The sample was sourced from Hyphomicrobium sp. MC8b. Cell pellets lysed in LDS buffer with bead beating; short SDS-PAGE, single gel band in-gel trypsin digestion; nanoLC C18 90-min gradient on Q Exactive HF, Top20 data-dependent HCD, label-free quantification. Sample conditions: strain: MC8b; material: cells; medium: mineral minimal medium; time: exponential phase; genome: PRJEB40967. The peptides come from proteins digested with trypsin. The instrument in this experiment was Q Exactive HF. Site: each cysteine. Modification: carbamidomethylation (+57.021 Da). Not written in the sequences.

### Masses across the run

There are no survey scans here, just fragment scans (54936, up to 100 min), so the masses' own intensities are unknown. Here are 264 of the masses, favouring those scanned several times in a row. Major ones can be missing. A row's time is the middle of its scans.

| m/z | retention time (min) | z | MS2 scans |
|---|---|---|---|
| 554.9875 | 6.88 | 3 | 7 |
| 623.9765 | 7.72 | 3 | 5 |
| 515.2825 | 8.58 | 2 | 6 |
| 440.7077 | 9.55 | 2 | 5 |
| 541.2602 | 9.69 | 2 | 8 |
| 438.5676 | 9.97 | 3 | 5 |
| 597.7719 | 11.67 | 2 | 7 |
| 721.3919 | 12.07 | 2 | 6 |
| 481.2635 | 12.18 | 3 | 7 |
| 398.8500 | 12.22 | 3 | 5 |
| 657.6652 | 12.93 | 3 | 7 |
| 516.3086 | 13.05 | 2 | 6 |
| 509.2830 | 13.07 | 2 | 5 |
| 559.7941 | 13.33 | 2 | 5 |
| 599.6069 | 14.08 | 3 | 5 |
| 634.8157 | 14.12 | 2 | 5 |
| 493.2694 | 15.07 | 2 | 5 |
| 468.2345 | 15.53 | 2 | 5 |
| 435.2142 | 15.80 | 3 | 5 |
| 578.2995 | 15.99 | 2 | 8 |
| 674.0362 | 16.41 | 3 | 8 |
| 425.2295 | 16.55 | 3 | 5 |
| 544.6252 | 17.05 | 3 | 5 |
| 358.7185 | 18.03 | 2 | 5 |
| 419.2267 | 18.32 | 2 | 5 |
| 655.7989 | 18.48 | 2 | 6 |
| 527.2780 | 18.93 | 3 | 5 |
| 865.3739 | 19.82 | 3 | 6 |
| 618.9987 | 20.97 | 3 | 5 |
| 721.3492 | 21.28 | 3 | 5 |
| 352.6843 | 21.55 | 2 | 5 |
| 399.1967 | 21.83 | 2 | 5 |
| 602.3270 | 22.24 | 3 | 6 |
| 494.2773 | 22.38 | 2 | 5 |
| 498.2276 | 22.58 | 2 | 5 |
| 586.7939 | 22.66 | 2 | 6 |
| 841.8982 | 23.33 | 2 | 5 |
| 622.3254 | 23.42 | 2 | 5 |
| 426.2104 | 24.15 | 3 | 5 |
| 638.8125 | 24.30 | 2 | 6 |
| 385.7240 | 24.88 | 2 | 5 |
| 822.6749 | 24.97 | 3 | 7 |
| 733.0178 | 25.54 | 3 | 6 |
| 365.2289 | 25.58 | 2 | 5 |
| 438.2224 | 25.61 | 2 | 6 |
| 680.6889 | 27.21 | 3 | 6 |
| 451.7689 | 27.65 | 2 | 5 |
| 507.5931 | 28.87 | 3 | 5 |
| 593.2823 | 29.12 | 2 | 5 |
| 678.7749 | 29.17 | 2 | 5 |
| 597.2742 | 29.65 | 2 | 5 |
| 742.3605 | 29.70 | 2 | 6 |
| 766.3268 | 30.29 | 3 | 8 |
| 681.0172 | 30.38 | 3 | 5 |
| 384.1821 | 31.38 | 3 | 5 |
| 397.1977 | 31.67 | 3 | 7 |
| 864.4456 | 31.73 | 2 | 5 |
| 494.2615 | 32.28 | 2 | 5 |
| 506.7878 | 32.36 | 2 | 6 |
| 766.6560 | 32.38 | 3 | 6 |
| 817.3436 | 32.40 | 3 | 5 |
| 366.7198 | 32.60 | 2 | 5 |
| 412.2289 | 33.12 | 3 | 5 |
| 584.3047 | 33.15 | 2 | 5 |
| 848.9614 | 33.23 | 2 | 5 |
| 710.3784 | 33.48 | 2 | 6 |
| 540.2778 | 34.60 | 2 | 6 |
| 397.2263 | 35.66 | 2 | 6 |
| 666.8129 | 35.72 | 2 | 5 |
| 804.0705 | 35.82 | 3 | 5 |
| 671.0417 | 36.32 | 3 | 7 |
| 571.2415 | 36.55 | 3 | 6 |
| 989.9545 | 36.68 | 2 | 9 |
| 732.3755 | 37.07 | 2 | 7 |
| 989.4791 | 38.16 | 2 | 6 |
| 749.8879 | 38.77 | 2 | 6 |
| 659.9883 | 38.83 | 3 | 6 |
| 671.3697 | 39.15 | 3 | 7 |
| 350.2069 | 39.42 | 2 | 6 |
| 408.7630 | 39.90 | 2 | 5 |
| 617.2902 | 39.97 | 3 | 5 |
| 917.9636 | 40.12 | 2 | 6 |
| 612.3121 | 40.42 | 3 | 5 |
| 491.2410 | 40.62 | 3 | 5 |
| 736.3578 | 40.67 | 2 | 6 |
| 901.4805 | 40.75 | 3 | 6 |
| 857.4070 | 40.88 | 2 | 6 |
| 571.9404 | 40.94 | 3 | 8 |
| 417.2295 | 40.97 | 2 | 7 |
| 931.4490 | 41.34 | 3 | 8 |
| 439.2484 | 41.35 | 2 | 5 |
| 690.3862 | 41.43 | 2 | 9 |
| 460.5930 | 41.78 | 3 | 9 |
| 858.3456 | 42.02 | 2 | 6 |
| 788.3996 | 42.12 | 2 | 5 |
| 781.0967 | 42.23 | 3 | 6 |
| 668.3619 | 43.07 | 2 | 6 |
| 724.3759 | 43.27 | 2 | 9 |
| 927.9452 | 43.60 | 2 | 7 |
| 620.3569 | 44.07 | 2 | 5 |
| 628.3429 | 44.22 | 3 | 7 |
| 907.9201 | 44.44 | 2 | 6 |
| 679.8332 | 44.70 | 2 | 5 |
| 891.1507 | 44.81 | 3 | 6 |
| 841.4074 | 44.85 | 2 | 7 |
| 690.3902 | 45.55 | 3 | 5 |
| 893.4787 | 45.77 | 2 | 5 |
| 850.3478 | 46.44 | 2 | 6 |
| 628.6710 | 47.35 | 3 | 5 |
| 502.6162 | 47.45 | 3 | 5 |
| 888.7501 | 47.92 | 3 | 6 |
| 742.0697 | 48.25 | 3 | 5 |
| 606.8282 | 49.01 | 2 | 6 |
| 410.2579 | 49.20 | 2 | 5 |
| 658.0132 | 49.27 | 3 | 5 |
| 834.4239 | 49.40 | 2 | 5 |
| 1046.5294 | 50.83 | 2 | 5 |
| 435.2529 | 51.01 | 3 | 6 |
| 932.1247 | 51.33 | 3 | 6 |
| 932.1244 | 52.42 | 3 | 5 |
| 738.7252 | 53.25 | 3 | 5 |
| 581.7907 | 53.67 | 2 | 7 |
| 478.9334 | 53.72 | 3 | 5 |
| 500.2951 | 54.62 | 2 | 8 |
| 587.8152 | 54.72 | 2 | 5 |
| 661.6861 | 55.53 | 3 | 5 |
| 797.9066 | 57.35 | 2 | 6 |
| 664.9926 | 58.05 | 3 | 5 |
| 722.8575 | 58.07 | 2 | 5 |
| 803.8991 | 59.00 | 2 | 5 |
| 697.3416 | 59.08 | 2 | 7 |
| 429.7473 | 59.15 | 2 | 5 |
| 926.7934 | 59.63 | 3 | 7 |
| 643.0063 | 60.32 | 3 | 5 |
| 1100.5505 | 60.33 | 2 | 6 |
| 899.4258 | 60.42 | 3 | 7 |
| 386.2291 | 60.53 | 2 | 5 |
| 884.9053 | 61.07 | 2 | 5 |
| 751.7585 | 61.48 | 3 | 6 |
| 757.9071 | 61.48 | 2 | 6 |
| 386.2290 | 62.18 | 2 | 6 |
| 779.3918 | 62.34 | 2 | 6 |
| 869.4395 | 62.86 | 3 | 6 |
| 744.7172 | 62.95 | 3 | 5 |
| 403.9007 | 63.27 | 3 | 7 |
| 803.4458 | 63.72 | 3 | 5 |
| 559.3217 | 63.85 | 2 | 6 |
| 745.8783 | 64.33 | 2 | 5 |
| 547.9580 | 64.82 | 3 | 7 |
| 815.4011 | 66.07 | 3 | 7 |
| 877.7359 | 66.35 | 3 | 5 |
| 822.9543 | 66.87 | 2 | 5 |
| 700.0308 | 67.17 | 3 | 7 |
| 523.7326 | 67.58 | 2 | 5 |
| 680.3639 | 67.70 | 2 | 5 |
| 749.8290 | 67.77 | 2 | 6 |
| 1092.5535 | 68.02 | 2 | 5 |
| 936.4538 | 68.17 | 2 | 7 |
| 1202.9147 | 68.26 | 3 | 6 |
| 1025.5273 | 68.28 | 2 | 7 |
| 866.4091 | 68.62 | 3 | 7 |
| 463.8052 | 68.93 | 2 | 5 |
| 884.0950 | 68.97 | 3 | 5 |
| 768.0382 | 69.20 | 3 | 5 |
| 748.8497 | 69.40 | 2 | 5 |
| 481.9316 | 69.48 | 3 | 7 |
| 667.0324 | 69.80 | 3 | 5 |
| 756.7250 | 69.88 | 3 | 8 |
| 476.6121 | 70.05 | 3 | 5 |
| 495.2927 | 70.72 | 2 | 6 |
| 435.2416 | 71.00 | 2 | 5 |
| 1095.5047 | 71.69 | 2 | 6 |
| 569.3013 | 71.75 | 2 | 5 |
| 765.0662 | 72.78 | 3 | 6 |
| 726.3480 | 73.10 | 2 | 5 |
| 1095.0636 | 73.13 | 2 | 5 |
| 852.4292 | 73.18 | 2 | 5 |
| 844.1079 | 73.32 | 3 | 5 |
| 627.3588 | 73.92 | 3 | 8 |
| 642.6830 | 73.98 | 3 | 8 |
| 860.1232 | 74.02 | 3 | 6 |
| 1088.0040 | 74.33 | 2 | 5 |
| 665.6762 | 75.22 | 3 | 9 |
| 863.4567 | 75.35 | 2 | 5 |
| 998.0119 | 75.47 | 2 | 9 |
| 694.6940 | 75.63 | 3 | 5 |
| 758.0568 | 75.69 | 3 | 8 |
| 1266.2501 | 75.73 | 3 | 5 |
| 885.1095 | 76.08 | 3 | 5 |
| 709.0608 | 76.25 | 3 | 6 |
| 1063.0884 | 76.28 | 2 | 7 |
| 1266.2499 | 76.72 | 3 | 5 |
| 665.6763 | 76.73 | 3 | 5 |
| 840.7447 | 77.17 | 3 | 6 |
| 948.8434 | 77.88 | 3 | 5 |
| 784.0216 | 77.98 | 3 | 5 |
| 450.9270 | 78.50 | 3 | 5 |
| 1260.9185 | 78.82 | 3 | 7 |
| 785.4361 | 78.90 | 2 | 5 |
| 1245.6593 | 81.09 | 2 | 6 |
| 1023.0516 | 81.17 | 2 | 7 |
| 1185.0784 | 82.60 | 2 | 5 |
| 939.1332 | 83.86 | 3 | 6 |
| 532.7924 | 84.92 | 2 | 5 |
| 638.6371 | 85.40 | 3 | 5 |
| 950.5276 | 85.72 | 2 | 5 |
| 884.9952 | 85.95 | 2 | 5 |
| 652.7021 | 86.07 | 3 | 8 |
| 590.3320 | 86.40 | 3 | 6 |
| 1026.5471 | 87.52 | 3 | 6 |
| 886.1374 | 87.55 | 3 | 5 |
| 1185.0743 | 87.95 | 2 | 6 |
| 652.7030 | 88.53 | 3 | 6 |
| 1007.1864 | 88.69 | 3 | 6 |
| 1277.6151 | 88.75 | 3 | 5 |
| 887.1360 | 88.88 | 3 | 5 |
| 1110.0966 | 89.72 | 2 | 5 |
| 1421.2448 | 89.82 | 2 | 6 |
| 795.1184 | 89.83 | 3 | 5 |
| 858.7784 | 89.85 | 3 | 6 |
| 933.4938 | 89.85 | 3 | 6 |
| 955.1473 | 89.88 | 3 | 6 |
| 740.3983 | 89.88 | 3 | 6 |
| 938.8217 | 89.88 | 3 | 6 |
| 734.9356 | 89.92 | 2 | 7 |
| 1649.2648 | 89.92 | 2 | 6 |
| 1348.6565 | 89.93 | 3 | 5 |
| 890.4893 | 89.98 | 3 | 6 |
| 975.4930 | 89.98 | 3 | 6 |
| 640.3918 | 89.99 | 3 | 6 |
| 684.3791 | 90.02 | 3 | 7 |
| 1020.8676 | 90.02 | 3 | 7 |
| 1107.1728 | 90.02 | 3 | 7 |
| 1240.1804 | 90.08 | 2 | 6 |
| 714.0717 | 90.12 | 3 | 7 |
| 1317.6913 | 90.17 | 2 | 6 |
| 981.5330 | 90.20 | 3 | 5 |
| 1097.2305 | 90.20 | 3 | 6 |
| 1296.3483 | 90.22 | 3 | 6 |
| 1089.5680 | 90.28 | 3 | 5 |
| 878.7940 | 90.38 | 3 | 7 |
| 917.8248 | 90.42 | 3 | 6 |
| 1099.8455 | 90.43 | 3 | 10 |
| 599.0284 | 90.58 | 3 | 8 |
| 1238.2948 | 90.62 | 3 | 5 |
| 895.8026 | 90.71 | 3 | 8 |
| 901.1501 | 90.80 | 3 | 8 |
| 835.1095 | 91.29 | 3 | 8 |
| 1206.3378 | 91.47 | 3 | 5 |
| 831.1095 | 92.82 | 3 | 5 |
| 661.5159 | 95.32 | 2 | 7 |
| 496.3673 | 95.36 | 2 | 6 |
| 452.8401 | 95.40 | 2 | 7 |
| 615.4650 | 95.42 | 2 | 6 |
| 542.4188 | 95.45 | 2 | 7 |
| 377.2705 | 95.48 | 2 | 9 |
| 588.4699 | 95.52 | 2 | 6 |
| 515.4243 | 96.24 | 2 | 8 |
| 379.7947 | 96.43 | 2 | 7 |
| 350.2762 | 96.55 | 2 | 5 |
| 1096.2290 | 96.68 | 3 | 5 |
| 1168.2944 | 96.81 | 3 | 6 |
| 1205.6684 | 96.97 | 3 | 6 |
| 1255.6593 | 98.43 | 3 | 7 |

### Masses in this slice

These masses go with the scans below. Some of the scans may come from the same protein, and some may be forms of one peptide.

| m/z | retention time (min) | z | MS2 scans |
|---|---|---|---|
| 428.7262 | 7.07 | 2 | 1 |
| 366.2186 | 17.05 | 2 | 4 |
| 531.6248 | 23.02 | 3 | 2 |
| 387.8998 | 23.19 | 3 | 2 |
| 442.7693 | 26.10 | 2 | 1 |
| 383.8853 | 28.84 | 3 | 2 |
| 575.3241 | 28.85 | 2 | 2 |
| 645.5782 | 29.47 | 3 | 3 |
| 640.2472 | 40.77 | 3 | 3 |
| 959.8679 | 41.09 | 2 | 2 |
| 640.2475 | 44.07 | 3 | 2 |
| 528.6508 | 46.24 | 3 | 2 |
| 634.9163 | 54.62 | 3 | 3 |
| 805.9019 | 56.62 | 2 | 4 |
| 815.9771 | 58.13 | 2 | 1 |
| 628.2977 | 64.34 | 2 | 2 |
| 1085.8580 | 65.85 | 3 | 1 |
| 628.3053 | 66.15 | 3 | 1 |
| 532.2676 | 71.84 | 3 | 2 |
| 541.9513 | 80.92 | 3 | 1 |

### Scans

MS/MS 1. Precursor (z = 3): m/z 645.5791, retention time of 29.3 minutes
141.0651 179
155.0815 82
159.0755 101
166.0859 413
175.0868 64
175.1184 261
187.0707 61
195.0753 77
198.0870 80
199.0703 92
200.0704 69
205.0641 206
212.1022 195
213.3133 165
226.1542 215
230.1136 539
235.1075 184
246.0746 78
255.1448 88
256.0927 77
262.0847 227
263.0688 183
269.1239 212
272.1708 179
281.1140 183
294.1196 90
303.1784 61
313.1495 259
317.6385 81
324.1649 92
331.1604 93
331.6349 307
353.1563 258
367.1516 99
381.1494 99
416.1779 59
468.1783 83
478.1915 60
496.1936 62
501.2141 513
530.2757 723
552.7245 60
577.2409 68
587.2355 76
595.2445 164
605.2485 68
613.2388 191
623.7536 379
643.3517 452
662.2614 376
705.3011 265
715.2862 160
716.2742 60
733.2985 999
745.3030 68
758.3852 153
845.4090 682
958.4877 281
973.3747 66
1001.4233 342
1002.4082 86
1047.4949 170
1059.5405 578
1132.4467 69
ID: DAGHSHGAPGGGMGGM[Oxidation]GGM[Oxidation]DF
Reliability: 0.98
Ion assignments: 166.0859 -> y1; 281.1140 -> y2; 187.0707 -> b2; 381.1494 -> b4; 468.1783 -> b5; 605.2485 -> b6; 662.2614 -> b7; 331.6349 -> b7++; 733.2985 -> b8; 367.1516 -> b8++; 1001.4233 -> b12; 501.2141 -> b12++; 1132.4467 -> b13; 595.2445 -> b14++; 623.7536 -> b15++; 478.1915 -> y5-CH4SO; 587.2355 -> b6-H2O; 294.1196 -> b6-H2O++; 715.2862 -> b8-H2O; 745.3030 -> b18-H2O++; 159.0755 -> a2; 353.1563 -> a4; 705.3011 -> a8; 212.1022 -> internal PGG; 262.0847 -> internal GGM[Oxidation]; 269.1239 -> internal PGGG

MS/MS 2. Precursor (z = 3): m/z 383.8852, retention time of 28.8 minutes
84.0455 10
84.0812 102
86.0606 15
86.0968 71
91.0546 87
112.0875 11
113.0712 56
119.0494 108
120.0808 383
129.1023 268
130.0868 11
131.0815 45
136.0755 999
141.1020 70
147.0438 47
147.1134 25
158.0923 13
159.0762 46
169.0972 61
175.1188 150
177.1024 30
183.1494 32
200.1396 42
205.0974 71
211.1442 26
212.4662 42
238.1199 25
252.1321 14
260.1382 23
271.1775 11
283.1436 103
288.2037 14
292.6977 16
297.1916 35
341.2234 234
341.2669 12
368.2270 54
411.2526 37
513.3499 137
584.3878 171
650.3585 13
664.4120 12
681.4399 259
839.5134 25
ID: YFGTPAKPLR
Reliability: 0.99
Ion assignments: 175.1188 -> y1; 288.2037 -> y2; 513.3499 -> y4; 584.3878 -> y5; 292.6977 -> y5++; 681.4399 -> y6; 341.2234 -> y6++; 839.5134 -> y8; 158.0923 -> y1-NH3; 271.1775 -> y2-NH3; 368.2270 -> y3-NH3; 664.4120 -> y6-NH3; 411.2526 -> y8-H2O++; 283.1436 -> a2; 131.0815 -> internal GT-CO; 141.1020 -> internal PA-CO; 159.0762 -> internal GT; 169.0972 -> internal PA; 177.1024 -> internal FG-CO; 183.1494 -> internal PL-CO; 200.1396 -> internal AK; 205.0974 -> internal FG; 211.1442 -> internal PL; 297.1916 -> internal PAK; 84.0812 -> imm K-NH3; 86.0968 -> imm L/I; 112.0875 -> imm R-NH3; 120.0808 -> imm F; 136.0755 -> imm Y

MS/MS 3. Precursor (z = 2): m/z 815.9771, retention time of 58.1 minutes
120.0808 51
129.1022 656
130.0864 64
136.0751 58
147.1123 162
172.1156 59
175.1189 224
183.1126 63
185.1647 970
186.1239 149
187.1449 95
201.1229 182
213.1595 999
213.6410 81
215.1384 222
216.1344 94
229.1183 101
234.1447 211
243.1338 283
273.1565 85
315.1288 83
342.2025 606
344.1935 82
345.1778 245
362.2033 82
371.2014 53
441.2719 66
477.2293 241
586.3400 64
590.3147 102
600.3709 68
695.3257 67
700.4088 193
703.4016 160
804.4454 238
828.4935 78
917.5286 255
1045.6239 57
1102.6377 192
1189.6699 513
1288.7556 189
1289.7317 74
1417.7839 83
ID: VLEVSGKLTLLDQSK via the M+1 peak
Reliability: 0.99
Ion assignments: 147.1123 -> y1; 234.1447 -> y2; 362.2033 -> y3; 477.2293 -> y4; 590.3147 -> y5; 703.4016 -> y6; 804.4454 -> y7; 917.5286 -> y8; 1045.6239 -> y9; 1102.6377 -> y10; 1189.6699 -> y11; 1288.7556 -> y12; 1417.7839 -> y13; 213.1595 -> b2; 342.2025 -> b3; 441.2719 -> b4; 129.1022 -> y1-H2O; 130.0864 -> y1-NH3; 216.1344 -> y2-H2O; 344.1935 -> y3-H2O; 345.1778 -> y3-NH3; 586.3400 -> y11-H2O++; 185.1647 -> a2; 186.1239 -> internal GK; 187.1449 -> internal LT-CO; 201.1229 -> internal EV-CO; 215.1384 -> internal LT; 229.1183 -> internal EV; 243.1338 -> internal LE; 273.1565 -> internal SGK

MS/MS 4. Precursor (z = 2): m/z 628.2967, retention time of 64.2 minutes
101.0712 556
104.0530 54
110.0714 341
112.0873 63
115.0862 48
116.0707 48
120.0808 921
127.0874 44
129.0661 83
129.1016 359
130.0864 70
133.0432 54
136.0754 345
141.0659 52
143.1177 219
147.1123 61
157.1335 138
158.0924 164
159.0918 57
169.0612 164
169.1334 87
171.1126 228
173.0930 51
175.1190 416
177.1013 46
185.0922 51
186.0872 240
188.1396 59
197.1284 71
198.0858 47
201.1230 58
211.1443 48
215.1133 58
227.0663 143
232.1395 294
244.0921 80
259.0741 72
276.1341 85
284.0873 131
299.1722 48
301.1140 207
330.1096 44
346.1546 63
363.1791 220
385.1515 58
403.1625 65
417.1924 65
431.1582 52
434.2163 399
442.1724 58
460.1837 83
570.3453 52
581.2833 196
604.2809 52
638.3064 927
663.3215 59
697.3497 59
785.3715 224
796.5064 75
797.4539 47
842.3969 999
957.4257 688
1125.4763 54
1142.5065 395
ID: IGQDGFGFAMGR
Reliability: 0.99
Ion assignments: 175.1190 -> y1; 232.1395 -> y2; 363.1791 -> y3; 434.2163 -> y4; 581.2833 -> y5; 638.3064 -> y6; 785.3715 -> y7; 842.3969 -> y8; 957.4257 -> y9; 1142.5065 -> y11; 171.1126 -> b2; 299.1722 -> b3; 158.0924 -> y1-NH3; 215.1133 -> y2-NH3; 346.1546 -> y3-NH3; 417.1924 -> y4-NH3; 1125.4763 -> y11-NH3; 143.1177 -> a2; 186.0872 -> internal GQ; 244.0921 -> internal QD; 276.1341 -> internal GFA; 301.1140 -> internal GQD; 101.0712 -> imm Q; 104.0530 -> imm M; 112.0873 -> imm R-NH3; 120.0808 -> imm F

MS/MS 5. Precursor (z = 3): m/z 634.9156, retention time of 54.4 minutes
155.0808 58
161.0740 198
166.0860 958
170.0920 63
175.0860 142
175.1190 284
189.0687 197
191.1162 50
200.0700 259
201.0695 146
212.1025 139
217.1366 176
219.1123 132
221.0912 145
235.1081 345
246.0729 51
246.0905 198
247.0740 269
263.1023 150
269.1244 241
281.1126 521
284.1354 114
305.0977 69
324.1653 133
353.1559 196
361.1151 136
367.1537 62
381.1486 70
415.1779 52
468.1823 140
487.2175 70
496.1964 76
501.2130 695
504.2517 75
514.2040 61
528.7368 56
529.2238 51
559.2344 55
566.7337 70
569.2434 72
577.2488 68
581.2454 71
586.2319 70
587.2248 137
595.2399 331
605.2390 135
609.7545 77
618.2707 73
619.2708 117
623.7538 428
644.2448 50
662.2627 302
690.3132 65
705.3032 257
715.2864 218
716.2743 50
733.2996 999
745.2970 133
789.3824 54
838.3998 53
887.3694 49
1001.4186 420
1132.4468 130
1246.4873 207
Relative to scan 1, this peptide measures about 31.99 Da lighter. Recurring here: that scan's b8++, b12, b12++, b13, b14++, b15++, y1 and y2.
ID: DAGHSHGAPGGGMGGMGGMDF
Reliability: 0.99
Ion assignments: 166.0860 -> y1; 281.1126 -> y2; 381.1486 -> b4; 468.1823 -> b5; 605.2390 -> b6; 662.2627 -> b7; 733.2996 -> b8; 367.1537 -> b8++; 887.3694 -> b10; 1001.4186 -> b12; 501.2130 -> b12++; 1132.4468 -> b13; 566.7337 -> b13++; 595.2399 -> b14++; 1246.4873 -> b15; 623.7538 -> b15++; 263.1023 -> y2-H2O; 587.2248 -> b6-H2O; 644.2448 -> b7-H2O; 715.2864 -> b8-H2O; 586.2319 -> b14-H2O++; 353.1559 -> a4; 577.2488 -> a6; 705.3032 -> a8; 155.0808 -> internal PG; 161.0740 -> internal GM-CO; 189.0687 -> internal GM; 212.1025 -> internal PGG; 246.0905 -> internal GGM; 247.0740 -> internal MD; 269.1244 -> internal PGGG; 361.1151 -> internal GGMD

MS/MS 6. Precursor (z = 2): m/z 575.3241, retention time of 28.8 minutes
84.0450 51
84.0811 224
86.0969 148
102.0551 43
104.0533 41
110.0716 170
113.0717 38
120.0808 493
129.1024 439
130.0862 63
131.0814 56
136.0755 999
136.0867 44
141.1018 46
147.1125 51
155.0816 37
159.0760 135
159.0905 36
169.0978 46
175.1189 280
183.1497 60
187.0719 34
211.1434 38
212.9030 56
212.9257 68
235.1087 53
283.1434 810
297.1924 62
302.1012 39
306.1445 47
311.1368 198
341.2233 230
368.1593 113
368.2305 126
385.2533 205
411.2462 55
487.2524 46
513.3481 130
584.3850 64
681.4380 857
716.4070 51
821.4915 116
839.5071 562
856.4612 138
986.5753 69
Same neutral mass as scan 2, at another charge and at about the same time. The peaks in common include that scan's y1, y4, y5, y6, y6++ and y8.
ID: YFGTPAKPLR
Reliability: 0.99
Ion assignments: 175.1189 -> y1; 385.2533 -> y3; 513.3481 -> y4; 584.3850 -> y5; 681.4380 -> y6; 341.2233 -> y6++; 839.5071 -> y8; 986.5753 -> y9; 311.1368 -> b2; 368.1593 -> b3; 368.2305 -> y3-NH3; 821.4915 -> y8-H2O; 283.1434 -> a2; 131.0814 -> internal GT-CO; 141.1018 -> internal PA-CO; 159.0760 -> internal GT; 169.0978 -> internal PA; 183.1497 -> internal PL-CO; 211.1434 -> internal PL; 297.1924 -> internal PAK; 306.1445 -> internal FGT; 84.0811 -> imm K-NH3; 86.0969 -> imm L/I; 120.0808 -> imm F; 136.0755 -> imm Y

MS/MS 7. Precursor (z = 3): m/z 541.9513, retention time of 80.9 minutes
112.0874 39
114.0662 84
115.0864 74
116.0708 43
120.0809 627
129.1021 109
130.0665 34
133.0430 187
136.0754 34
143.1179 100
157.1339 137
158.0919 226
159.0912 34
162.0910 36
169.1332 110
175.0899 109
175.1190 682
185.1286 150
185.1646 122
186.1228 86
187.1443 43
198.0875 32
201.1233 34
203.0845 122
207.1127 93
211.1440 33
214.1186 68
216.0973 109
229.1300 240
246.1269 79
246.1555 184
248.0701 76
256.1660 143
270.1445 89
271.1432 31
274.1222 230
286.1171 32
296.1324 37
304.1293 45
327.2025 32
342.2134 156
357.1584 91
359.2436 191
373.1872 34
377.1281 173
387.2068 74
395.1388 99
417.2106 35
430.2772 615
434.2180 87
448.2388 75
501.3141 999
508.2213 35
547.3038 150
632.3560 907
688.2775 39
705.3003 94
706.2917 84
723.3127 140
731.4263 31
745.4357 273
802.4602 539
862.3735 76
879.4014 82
ID: unassigned

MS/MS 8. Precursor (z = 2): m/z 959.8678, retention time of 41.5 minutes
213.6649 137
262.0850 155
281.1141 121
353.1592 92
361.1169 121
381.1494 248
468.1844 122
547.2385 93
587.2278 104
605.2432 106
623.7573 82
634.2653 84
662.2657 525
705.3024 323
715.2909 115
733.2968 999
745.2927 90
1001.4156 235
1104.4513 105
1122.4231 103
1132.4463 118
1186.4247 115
ID: DAGHSHGAPGGGMGGM[Oxidation]GGMDF
Reliability: 0.45
Alternative assignments: DAGHSHGAPGGGMGGMGGM[Oxidation]DF - 0.35; DAGHSHGAPGGGM[Oxidation]GGMGGMDF - 0.05
The peaks do not settle the modification site.
Ion assignments (top candidate): 281.1141 -> y2; 1186.4247 -> y13; 381.1494 -> b4; 468.1844 -> b5; 605.2432 -> b6; 662.2657 -> b7; 733.2968 -> b8; 1001.4156 -> b12; 1132.4463 -> b13; 623.7573 -> b15++; 587.2278 -> b6-H2O; 715.2909 -> b8-H2O; 745.2927 -> b18-H2O++; 353.1592 -> a4; 634.2653 -> a7; 705.3024 -> a8; 262.0850 -> internal GGM[Oxidation]; 361.1169 -> internal GGMD

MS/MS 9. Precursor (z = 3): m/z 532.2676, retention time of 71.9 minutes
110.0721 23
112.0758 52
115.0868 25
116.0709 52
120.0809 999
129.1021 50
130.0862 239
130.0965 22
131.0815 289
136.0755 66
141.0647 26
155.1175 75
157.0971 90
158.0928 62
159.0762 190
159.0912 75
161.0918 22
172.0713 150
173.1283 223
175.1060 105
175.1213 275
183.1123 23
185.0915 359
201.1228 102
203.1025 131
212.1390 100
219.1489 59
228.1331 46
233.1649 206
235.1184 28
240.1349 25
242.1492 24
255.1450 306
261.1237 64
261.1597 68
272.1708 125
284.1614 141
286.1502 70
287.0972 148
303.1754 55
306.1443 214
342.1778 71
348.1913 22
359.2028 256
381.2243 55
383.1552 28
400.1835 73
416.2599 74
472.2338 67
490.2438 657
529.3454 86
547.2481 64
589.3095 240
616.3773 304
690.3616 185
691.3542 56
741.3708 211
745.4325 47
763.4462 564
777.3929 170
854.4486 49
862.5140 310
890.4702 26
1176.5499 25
ID: SAFINGDLSTVMSPR
Reliability: 0.99
Ion assignments: 175.1213 -> y1; 272.1708 -> y2; 359.2028 -> y3; 490.2438 -> y4; 589.3095 -> y5; 690.3616 -> y6; 777.3929 -> y7; 890.4702 -> y8; 1176.5499 -> y11; 159.0762 -> b2; 306.1443 -> b3; 158.0928 -> y1-NH3; 255.1450 -> y2-NH3; 342.1778 -> y3-NH3; 472.2338 -> y4-H2O; 286.1502 -> y5-H2O++; 141.0647 -> b2-H2O; 131.0815 -> a2; 157.0971 -> internal SP-CO; 172.0713 -> internal NG; 173.1283 -> internal LS-CO; 183.1123 -> internal LS-H2O; 185.0915 -> internal SP; 201.1228 -> internal LS; 228.1331 -> internal IN; 233.1649 -> internal FI-CO; 261.1597 -> internal FI; 287.0972 -> internal NGD; 400.1835 -> internal INGD; 120.0809 -> imm F

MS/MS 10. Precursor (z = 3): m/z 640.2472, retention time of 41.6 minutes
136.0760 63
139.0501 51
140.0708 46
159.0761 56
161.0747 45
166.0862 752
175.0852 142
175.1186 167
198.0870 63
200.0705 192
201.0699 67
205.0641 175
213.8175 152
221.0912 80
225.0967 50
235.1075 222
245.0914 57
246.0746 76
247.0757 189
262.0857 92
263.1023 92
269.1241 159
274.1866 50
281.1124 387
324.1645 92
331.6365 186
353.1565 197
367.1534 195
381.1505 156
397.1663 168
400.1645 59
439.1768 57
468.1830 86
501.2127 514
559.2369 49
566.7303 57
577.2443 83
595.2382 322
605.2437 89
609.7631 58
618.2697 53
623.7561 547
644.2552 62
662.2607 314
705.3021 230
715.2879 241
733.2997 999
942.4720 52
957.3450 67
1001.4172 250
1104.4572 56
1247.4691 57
Against scan 1, the neutral mass is about 16.00 Da lighter. Recurring here: scan 1's b8, b8++, b12, b12++, b14++, b15++, y1 and y2.
ID: DAGHSHGAPGGGMGGM[Oxidation]GGMDF
Reliability: 0.70
Alternative assignments: DAGHSHGAPGGGMGGMGGM[Oxidation]DF - 0.30
The peaks do not settle the modification site.
Ion assignments (top candidate): 166.0862 -> y1; 281.1124 -> y2; 381.1505 -> b4; 468.1830 -> b5; 605.2437 -> b6; 662.2607 -> b7; 331.6365 -> b7++; 733.2997 -> b8; 367.1534 -> b8++; 1001.4172 -> b12; 501.2127 -> b12++; 566.7303 -> b13++; 595.2382 -> b14++; 623.7561 -> b15++; 263.1023 -> y2-H2O; 644.2552 -> b7-H2O; 715.2879 -> b8-H2O; 159.0761 -> a2; 353.1565 -> a4; 577.2443 -> a6; 705.3021 -> a8; 205.0641 -> internal GM[Oxidation]; 225.0967 -> internal HS; 247.0757 -> internal MD; 262.0857 -> internal GGM[Oxidation]; 269.1241 -> internal PGGG; 400.1645 -> internal PGGGM

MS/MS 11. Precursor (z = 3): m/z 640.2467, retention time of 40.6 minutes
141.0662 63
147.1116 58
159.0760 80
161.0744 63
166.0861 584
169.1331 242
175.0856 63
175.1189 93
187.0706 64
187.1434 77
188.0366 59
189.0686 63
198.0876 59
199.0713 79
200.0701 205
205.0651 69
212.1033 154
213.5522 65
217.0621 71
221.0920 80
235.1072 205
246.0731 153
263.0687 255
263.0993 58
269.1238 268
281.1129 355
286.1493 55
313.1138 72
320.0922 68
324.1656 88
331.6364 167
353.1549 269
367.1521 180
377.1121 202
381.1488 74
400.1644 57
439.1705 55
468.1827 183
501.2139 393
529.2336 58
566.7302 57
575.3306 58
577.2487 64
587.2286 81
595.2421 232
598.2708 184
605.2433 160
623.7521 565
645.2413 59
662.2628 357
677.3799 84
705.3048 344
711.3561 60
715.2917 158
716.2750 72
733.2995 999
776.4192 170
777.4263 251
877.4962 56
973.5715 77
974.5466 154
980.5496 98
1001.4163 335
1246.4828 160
Relative to scan 1, this peptide measures about 16.00 Da lighter. Shared peaks include scan 1's b8, b8++, b12, b12++, b14++, b15++, y1 and y2.
ID: DAGHSHGAPGGGMGGM[Oxidation]GGMDF
Reliability: 0.70
Alternative assignments: DAGHSHGAPGGGMGGMGGM[Oxidation]DF - 0.30
The peaks do not settle the modification site.
Ion assignments (top candidate): 166.0861 -> y1; 281.1129 -> y2; 187.0706 -> b2; 381.1488 -> b4; 468.1827 -> b5; 605.2433 -> b6; 662.2628 -> b7; 331.6364 -> b7++; 733.2995 -> b8; 367.1521 -> b8++; 1001.4163 -> b12; 501.2139 -> b12++; 566.7302 -> b13++; 595.2421 -> b14++; 623.7521 -> b15++; 263.0993 -> y2-H2O; 587.2286 -> b6-H2O; 715.2917 -> b8-H2O; 159.0760 -> a2; 353.1549 -> a4; 577.2487 -> a6; 705.3048 -> a8; 161.0744 -> internal GM-CO; 189.0686 -> internal GM; 205.0651 -> internal GM[Oxidation]; 212.1033 -> internal PGG; 269.1238 -> internal PGGG; 400.1644 -> internal PGGGM

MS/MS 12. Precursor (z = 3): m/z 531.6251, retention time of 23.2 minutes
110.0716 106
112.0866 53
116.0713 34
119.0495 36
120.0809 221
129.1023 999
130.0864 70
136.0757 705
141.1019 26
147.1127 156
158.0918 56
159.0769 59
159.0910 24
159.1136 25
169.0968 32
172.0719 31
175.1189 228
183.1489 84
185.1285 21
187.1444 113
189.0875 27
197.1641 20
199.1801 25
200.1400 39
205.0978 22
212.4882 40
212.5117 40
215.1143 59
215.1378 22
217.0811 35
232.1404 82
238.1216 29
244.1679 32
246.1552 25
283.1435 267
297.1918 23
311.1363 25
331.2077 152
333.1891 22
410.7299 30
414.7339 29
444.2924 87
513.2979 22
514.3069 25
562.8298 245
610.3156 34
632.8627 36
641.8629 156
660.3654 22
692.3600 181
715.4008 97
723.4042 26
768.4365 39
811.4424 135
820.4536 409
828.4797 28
Relative to scan 2, the neutral mass is about 443.22 Da heavier. Recurring here: that scan's y1. Shifted by that mass, divided by the ion's charge: that scan's y5++ to 514.3069 (y9++ here), y6++ to 562.8298 (y10++ here).
ID: YFGTPAKPLRESAR
Reliability: 0.99
Ion assignments: 175.1189 -> y1; 246.1552 -> y2; 333.1891 -> y3; 828.4797 -> y7; 414.7339 -> y7++; 514.3069 -> y9++; 562.8298 -> y10++; 641.8629 -> y12++; 715.4008 -> y13++; 311.1363 -> b2; 158.0918 -> y1-NH3; 811.4424 -> y7-NH3; 632.8627 -> y12-H2O++; 283.1435 -> a2; 141.1019 -> internal PA-CO; 159.0769 -> internal GT; 169.0968 -> internal PA; 189.0875 -> internal ES-CO; 200.1400 -> internal AK; 205.0978 -> internal FG; 217.0811 -> internal ES; 297.1918 -> internal PAK; 112.0866 -> imm R-NH3; 120.0809 -> imm F; 136.0757 -> imm Y

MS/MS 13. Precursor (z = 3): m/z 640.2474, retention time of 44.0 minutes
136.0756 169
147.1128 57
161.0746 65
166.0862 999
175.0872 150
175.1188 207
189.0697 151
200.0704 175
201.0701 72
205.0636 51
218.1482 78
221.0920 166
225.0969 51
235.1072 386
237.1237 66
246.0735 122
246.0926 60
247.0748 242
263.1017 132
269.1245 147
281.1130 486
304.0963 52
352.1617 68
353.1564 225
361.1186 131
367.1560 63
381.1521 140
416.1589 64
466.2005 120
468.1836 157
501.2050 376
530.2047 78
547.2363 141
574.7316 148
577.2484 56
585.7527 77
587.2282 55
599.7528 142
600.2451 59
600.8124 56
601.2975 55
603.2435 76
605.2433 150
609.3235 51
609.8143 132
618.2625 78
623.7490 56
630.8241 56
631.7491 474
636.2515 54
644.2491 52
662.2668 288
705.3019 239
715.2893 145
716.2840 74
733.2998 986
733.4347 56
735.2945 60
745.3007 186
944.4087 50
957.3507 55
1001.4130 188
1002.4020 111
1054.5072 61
Relative to scan 1, the neutral mass is about 16.00 Da lighter. Shared peaks include scan 1's b6, b7, b8, b8++, b12, b12++, y1 and y2.
ID: DAGHSHGAPGGGM[Oxidation]GGMGGMDF
Reliability: 0.98
Ion assignments: 166.0862 -> y1; 281.1130 -> y2; 381.1521 -> b4; 468.1836 -> b5; 605.2433 -> b6; 662.2668 -> b7; 733.2998 -> b8; 367.1560 -> b8++; 944.4087 -> b11; 1001.4130 -> b12; 501.2050 -> b12++; 574.7316 -> b13++; 603.2435 -> b14++; 631.7491 -> b15++; 263.1017 -> y2-H2O; 587.2282 -> b6-H2O; 644.2491 -> b7-H2O; 715.2893 -> b8-H2O; 745.3007 -> b18-H2O++; 353.1564 -> a4; 577.2484 -> a6; 705.3019 -> a8; 161.0746 -> internal GM-CO; 189.0697 -> internal GM; 205.0636 -> internal GM[Oxidation]; 225.0969 -> internal HS; 246.0926 -> internal GGM; 247.0748 -> internal MD; 269.1245 -> internal PGGG; 304.0963 -> internal GMD; 361.1186 -> internal GGMD; 416.1589 -> internal PGGGM[Oxidation]

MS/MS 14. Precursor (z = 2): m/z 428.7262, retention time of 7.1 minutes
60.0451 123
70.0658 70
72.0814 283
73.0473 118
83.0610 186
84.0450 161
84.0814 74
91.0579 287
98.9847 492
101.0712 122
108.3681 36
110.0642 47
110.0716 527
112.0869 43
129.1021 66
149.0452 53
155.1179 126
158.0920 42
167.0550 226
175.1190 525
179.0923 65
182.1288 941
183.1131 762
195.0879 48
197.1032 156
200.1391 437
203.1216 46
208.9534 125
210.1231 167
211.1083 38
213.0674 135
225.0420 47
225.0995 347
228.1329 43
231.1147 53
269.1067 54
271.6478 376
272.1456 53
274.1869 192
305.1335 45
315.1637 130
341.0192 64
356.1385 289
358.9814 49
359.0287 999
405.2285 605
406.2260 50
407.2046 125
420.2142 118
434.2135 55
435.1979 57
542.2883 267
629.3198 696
ID: QVSHMVR
Reliability: 0.99
Ion assignments: 175.1190 -> y1; 274.1869 -> y2; 405.2285 -> y3; 542.2883 -> y4; 271.6478 -> y4++; 629.3198 -> y5; 228.1329 -> b2; 315.1637 -> b3; 158.0920 -> y1-NH3; 210.1231 -> b2-H2O; 211.1083 -> b2-NH3; 434.2135 -> b4-H2O; 435.1979 -> b4-NH3; 101.0712 -> a1; 200.1391 -> a2; 420.2142 -> precursor-NH3++; 197.1032 -> internal SH-CO; 203.1216 -> internal MV-CO; 225.0995 -> internal SH; 231.1147 -> internal MV; 269.1067 -> internal HM; 356.1385 -> internal SHM; 60.0451 -> imm S; 72.0814 -> imm V; 84.0450 -> imm Q-NH3; 110.0716 -> imm H; 112.0869 -> imm R-NH3

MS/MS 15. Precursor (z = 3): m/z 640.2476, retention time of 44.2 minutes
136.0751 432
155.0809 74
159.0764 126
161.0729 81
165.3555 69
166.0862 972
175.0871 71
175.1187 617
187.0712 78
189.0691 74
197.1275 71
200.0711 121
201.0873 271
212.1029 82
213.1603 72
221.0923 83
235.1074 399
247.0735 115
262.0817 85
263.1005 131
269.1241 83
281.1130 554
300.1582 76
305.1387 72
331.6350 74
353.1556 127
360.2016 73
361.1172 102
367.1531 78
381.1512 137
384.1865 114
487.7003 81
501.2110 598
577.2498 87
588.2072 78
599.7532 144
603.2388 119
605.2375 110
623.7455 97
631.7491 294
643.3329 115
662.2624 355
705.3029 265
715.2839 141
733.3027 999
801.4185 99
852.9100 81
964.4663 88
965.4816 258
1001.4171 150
The same precursor as scan 13 and at about the same time. Recurring here: scan 13's b8, b8++, b12, b12++, b14++, b15++, y1 and y2.
ID: DAGHSHGAPGGGM[Oxidation]GGMGGMDF
Reliability: 0.95
Ion assignments: 166.0862 -> y1; 281.1130 -> y2; 187.0712 -> b2; 381.1512 -> b4; 605.2375 -> b6; 662.2624 -> b7; 331.6350 -> b7++; 733.3027 -> b8; 367.1531 -> b8++; 1001.4171 -> b12; 501.2110 -> b12++; 603.2388 -> b14++; 631.7491 -> b15++; 263.1005 -> y2-H2O; 715.2839 -> b8-H2O; 159.0764 -> a2; 353.1556 -> a4; 577.2498 -> a6; 705.3029 -> a8; 155.0809 -> internal PG; 161.0729 -> internal GM-CO; 189.0691 -> internal GM; 212.1029 -> internal PGG; 247.0735 -> internal MD; 269.1241 -> internal PGGG; 361.1172 -> internal GGMD

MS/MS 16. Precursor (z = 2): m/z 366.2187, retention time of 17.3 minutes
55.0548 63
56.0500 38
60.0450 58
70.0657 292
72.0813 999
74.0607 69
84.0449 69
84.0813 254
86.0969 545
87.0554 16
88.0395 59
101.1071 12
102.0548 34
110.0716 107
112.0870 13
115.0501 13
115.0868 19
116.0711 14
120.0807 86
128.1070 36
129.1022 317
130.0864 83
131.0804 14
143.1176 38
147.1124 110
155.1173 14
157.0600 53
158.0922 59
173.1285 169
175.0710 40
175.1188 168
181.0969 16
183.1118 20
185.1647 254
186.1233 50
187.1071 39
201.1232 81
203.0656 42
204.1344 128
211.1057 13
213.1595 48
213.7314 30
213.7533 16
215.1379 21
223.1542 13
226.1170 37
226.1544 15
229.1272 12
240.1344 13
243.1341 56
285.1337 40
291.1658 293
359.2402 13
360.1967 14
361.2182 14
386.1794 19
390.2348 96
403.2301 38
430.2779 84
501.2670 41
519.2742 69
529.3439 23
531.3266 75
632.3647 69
ID: VLEVSGK
Reliability: 0.99
Ion assignments: 147.1124 -> y1; 204.1344 -> y2; 291.1658 -> y3; 390.2348 -> y4; 519.2742 -> y5; 632.3647 -> y6; 213.1595 -> b2; 129.1022 -> y1-H2O; 130.0864 -> y1-NH3; 186.1233 -> y2-H2O; 187.1071 -> y2-NH3; 501.2670 -> y5-H2O; 185.1647 -> a2; 215.1379 -> internal LE-CO; 243.1341 -> internal LE; 60.0450 -> imm S; 72.0813 -> imm V; 84.0449 -> imm E-H2O; 84.0813 -> imm K-NH3; 86.0969 -> imm L/I; 101.1071 -> imm K; 102.0548 -> imm E

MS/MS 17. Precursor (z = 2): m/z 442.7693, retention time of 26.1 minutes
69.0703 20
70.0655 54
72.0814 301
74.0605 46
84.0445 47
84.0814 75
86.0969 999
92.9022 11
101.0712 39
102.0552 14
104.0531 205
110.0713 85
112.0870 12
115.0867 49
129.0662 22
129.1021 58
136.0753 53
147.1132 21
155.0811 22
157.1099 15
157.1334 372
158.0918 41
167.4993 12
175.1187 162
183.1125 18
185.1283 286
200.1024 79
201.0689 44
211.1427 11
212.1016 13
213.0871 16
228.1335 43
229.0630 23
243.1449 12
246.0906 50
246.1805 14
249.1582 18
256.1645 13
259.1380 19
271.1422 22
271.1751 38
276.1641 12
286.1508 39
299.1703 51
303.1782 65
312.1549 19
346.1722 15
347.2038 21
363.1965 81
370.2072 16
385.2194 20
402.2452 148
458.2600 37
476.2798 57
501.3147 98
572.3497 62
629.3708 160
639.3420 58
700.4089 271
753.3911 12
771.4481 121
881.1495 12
ID: IAAGAVVGAR
Reliability: 0.99
Ion assignments: 175.1187 -> y1; 303.1782 -> y3; 402.2452 -> y4; 501.3147 -> y5; 572.3497 -> y6; 629.3708 -> y7; 700.4089 -> y8; 771.4481 -> y9; 185.1283 -> b2; 256.1645 -> b3; 157.1099 -> y1-H2O; 158.0918 -> y1-NH3; 286.1508 -> y3-NH3; 385.2194 -> y4-NH3; 157.1334 -> a2; 101.0712 -> internal AG-CO; 129.0662 -> internal AG; 200.1024 -> internal AAG; 228.1335 -> internal GAV; 271.1422 -> internal AAGA; 299.1703 -> internal AGAV; 72.0814 -> imm V; 86.0969 -> imm L/I; 112.0870 -> imm R-NH3

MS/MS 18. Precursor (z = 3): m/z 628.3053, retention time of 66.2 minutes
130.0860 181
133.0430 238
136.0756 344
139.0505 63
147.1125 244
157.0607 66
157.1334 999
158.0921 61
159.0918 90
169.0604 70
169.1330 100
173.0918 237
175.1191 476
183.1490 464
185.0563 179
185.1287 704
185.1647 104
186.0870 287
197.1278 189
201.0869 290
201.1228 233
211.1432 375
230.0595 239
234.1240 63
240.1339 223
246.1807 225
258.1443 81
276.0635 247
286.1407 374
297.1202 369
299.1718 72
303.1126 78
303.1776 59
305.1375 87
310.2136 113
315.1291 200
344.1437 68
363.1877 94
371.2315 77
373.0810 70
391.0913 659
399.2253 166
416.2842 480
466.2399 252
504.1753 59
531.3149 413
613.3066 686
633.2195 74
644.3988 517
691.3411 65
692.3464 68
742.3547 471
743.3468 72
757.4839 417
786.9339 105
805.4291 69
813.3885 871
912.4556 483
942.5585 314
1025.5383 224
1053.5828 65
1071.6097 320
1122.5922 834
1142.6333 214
ID: CDDLEKPLVAEFYQR
Reliability: 0.99
Ion assignments: 175.1191 -> y1; 303.1776 -> y2; 466.2399 -> y3; 613.3066 -> y4; 742.3547 -> y5; 813.3885 -> y6; 912.4556 -> y7; 1025.5383 -> y8; 1122.5922 -> y9; 276.0635 -> b2; 391.0913 -> b3; 504.1753 -> b4; 633.2195 -> b5; 158.0921 -> y1-NH3; 373.0810 -> b3-H2O; 133.0430 -> a1; 310.2136 -> internal PLV; 344.1437 -> internal DDL; 371.2315 -> internal LEK; 136.0756 -> imm Y
Probable co-eluting peptide: LAEGQIIDGLVK [z=2] - 147.1125 -> y1; 185.1287 -> b2; 246.1807 -> y2; 416.2842 -> y4; 531.3149 -> y5; 644.3988 -> y6; 757.4839 -> y7; 942.5585 -> y9; 1071.6097 -> y10; 1142.6333 -> y11

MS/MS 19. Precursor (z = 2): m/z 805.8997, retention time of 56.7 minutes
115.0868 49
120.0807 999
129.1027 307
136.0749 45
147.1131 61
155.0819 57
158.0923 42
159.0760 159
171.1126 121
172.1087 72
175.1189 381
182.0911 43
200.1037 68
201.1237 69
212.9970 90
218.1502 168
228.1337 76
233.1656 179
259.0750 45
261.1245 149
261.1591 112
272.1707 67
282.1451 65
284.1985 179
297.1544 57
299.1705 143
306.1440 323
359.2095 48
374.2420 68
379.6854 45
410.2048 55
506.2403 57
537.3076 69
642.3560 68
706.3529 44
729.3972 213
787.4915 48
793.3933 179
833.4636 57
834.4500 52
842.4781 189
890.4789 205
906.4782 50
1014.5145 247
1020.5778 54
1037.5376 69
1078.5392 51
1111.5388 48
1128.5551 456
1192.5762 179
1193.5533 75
Compared with scan 9, the neutral mass is about 16.00 Da heavier. The peaks in common include scan 9's b2, b3, y1, y2 and y3. Moved by the same mass: scan 9's y4 to 506.2403, y6 to 706.3529, y7 to 793.3933, y8 to 906.4782, y11 to 1192.5762.
ID: SAFINGDLSTVM[Oxidation]SPR
Reliability: 0.98
Ion assignments: 175.1189 -> y1; 272.1707 -> y2; 359.2095 -> y3; 506.2403 -> y4; 706.3529 -> y6; 793.3933 -> y7; 906.4782 -> y8; 1078.5392 -> y10; 1192.5762 -> y11; 159.0760 -> b2; 306.1440 -> b3; 158.0923 -> y1-NH3; 642.3560 -> y6-CH4SO; 842.4781 -> y8-CH4SO; 120.0807 -> imm F
Probable co-eluting peptide: QAVQM[Oxidation]FGPAQYGVAK [z=2] - 147.1131 -> y1; 200.1037 -> b2; 218.1502 -> y2; 299.1705 -> b3; 374.2420 -> y4; 537.3076 -> y5; 890.4789 -> y9; 1037.5376 -> y10

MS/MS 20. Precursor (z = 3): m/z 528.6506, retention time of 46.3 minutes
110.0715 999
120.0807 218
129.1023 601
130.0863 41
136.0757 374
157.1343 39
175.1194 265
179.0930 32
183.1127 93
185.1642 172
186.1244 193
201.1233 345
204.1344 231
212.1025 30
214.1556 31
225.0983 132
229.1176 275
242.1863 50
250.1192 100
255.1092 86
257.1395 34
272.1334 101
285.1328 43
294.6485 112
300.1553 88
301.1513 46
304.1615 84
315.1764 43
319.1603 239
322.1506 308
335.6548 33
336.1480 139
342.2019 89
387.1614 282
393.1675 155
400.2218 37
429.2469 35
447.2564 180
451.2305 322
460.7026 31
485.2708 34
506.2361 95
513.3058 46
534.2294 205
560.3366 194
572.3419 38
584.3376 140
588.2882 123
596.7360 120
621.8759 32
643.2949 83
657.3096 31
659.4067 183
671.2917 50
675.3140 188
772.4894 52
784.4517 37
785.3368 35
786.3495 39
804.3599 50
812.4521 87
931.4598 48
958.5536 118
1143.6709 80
ID: IDLVGKDAIVLKDGK
Reliability: 0.99
Ion assignments: 204.1344 -> y2; 319.1603 -> y3; 447.2564 -> y4; 560.3366 -> y5; 659.4067 -> y6; 772.4894 -> y7; 958.5536 -> y9; 1143.6709 -> y11; 572.3419 -> y11++; 621.8759 -> y12++; 229.1176 -> b2; 342.2019 -> b3; 812.4521 -> b8; 129.1023 -> y1-H2O; 130.0863 -> y1-NH3; 186.1244 -> y2-H2O; 301.1513 -> y3-H2O; 429.2469 -> y4-H2O; 201.1233 -> a2; 784.4517 -> a8; 300.1553 -> internal DAI

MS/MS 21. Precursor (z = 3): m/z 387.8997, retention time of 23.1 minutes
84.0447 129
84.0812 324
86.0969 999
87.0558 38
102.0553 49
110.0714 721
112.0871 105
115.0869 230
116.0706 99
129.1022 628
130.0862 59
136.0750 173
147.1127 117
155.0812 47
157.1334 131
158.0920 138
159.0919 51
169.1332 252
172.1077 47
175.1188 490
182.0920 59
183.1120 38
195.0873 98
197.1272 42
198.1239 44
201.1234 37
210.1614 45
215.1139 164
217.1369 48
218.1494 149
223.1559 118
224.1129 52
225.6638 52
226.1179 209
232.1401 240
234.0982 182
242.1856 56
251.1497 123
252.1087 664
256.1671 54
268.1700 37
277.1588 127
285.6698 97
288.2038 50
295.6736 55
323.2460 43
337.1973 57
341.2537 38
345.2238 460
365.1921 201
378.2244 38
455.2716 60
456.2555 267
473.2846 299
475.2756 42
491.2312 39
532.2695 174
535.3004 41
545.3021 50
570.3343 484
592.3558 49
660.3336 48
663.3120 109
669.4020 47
ID: GGHLKVPQIGR
Reliability: 0.99
Ion assignments: 175.1188 -> y1; 232.1401 -> y2; 345.2238 -> y3; 473.2846 -> y4; 570.3343 -> y5; 285.6698 -> y5++; 669.4020 -> y6; 252.1087 -> b3; 365.1921 -> b4; 592.3558 -> b6; 158.0920 -> y1-NH3; 215.1139 -> y2-NH3; 455.2716 -> y4-H2O; 456.2555 -> y4-NH3; 277.1588 -> y5-NH3++; 234.0982 -> b3-H2O; 475.2756 -> b5-H2O; 87.0558 -> a2; 224.1129 -> a3; 337.1973 -> a4; 169.1332 -> internal VP-CO; 195.0873 -> internal GH; 197.1272 -> internal VP; 198.1239 -> internal PQ-CO; 223.1559 -> internal HL-CO; 226.1179 -> internal PQ; 242.1856 -> internal LK; 251.1497 -> internal HL; 341.2537 -> internal LKV; 84.0447 -> imm Q-NH3; 84.0812 -> imm K-NH3; 86.0969 -> imm L/I; 110.0714 -> imm H; 112.0871 -> imm R-NH3

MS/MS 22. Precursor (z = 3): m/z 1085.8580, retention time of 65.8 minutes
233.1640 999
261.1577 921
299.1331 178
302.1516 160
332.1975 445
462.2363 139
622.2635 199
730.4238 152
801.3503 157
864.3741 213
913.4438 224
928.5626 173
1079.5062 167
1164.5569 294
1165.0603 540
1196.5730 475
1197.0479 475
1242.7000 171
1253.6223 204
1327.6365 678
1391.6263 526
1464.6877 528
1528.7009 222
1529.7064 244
ID: LFATTNTIGLGDTSGLYHGTQQINQGQM[Oxidation]DR via the M+2 peak
Reliability: 0.55
Alternative assignments: something else - 0.45
Ion assignments: 622.2635 -> y5; 864.3741 -> y7; 1391.6263 -> y12; 1528.7009 -> y13; 1196.5730 -> y22++; 261.1577 -> b2; 332.1975 -> b3; 1327.6365 -> y12-CH4SO; 1164.5569 -> y22-CH4SO++; 233.1640 -> a2; 1079.5062 -> precursor-NH3+++; 1165.0603 -> y22-CH4SO++ isotope; 1529.7064 -> y13 isotope

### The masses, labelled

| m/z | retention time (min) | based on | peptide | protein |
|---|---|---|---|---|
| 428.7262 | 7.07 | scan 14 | QVSHMVR | Cobaltochelatase subunit CobS (N0BGB3) |
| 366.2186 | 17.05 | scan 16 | VLEVSGK | Cobaltochelatase subunit CobS (N0BGB3) |
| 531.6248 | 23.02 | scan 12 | YFGTPAKPLRESAR | lpxD |
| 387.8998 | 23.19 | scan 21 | GGHLKVPQIGR | a variant or close relative of lpxD |
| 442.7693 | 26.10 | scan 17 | IAAGAVVGAR | a variant or close relative of lpxD |
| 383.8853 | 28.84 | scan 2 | YFGTPAKPLR | lpxD |
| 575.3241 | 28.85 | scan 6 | YFGTPAKPLR | lpxD |
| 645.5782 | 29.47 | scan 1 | DAGHSHGAPGGGMGGM[Oxidation]GGM[Oxidation]DF | - |
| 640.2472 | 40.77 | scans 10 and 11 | DAGHSHGAPGGGMGGM[Oxidation]GGMDF (site uncertain) | - |
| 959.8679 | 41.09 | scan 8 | DAGHSHGAPGGGMGGM[Oxidation]GGMDF (site uncertain) | - |
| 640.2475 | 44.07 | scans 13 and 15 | DAGHSHGAPGGGM[Oxidation]GGMGGMDF | - |
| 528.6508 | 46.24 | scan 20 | IDLVGKDAIVLKDGK | Cobaltochelatase subunit CobS (N0BGB3) |
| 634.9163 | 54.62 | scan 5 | DAGHSHGAPGGGMGGMGGMDF | - |
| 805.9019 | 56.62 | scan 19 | SAFINGDLSTVM[Oxidation]SPR | Cobaltochelatase subunit CobS (N0BGB3) |
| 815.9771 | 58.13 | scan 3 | VLEVSGKLTLLDQSK via the M+1 peak | Cobaltochelatase subunit CobS (N0BGB3) |
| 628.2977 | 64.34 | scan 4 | IGQDGFGFAMGR | lpxD |
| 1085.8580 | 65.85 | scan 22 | LFATTNTIGLGDTSGLYHGTQQINQGQM[Oxidation]DR via the M+2 peak (uncertain) | Cobaltochelatase subunit CobS (N0BGB3), if the peptide is right |
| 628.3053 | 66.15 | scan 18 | CDDLEKPLVAEFYQR | Cobaltochelatase subunit CobS (N0BGB3) |
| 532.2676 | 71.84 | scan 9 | SAFINGDLSTVMSPR | Cobaltochelatase subunit CobS (N0BGB3) |
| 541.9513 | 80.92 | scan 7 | not assigned | - |

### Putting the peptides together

- Scans 2, 4, 6, 12, 17 and 21: 5 peptides of UDP-3-O-acylglucosamine N-acyltransferase (lpxD, A0A1I7NFW3, Hyphomicrobium facile) or of its close relatives.
- Scans 3, 9, 14, 16, 18, 19 and 20: 6 peptides of Cobaltochelatase subunit CobS (HYPDE_39008, N0BGB3, Hyphomicrobium denitrificans). These scans cover residues 109-123, 162-176, 250-256, 263-277 and 304-318 of its 334 residues. Scan 22 may belong here too.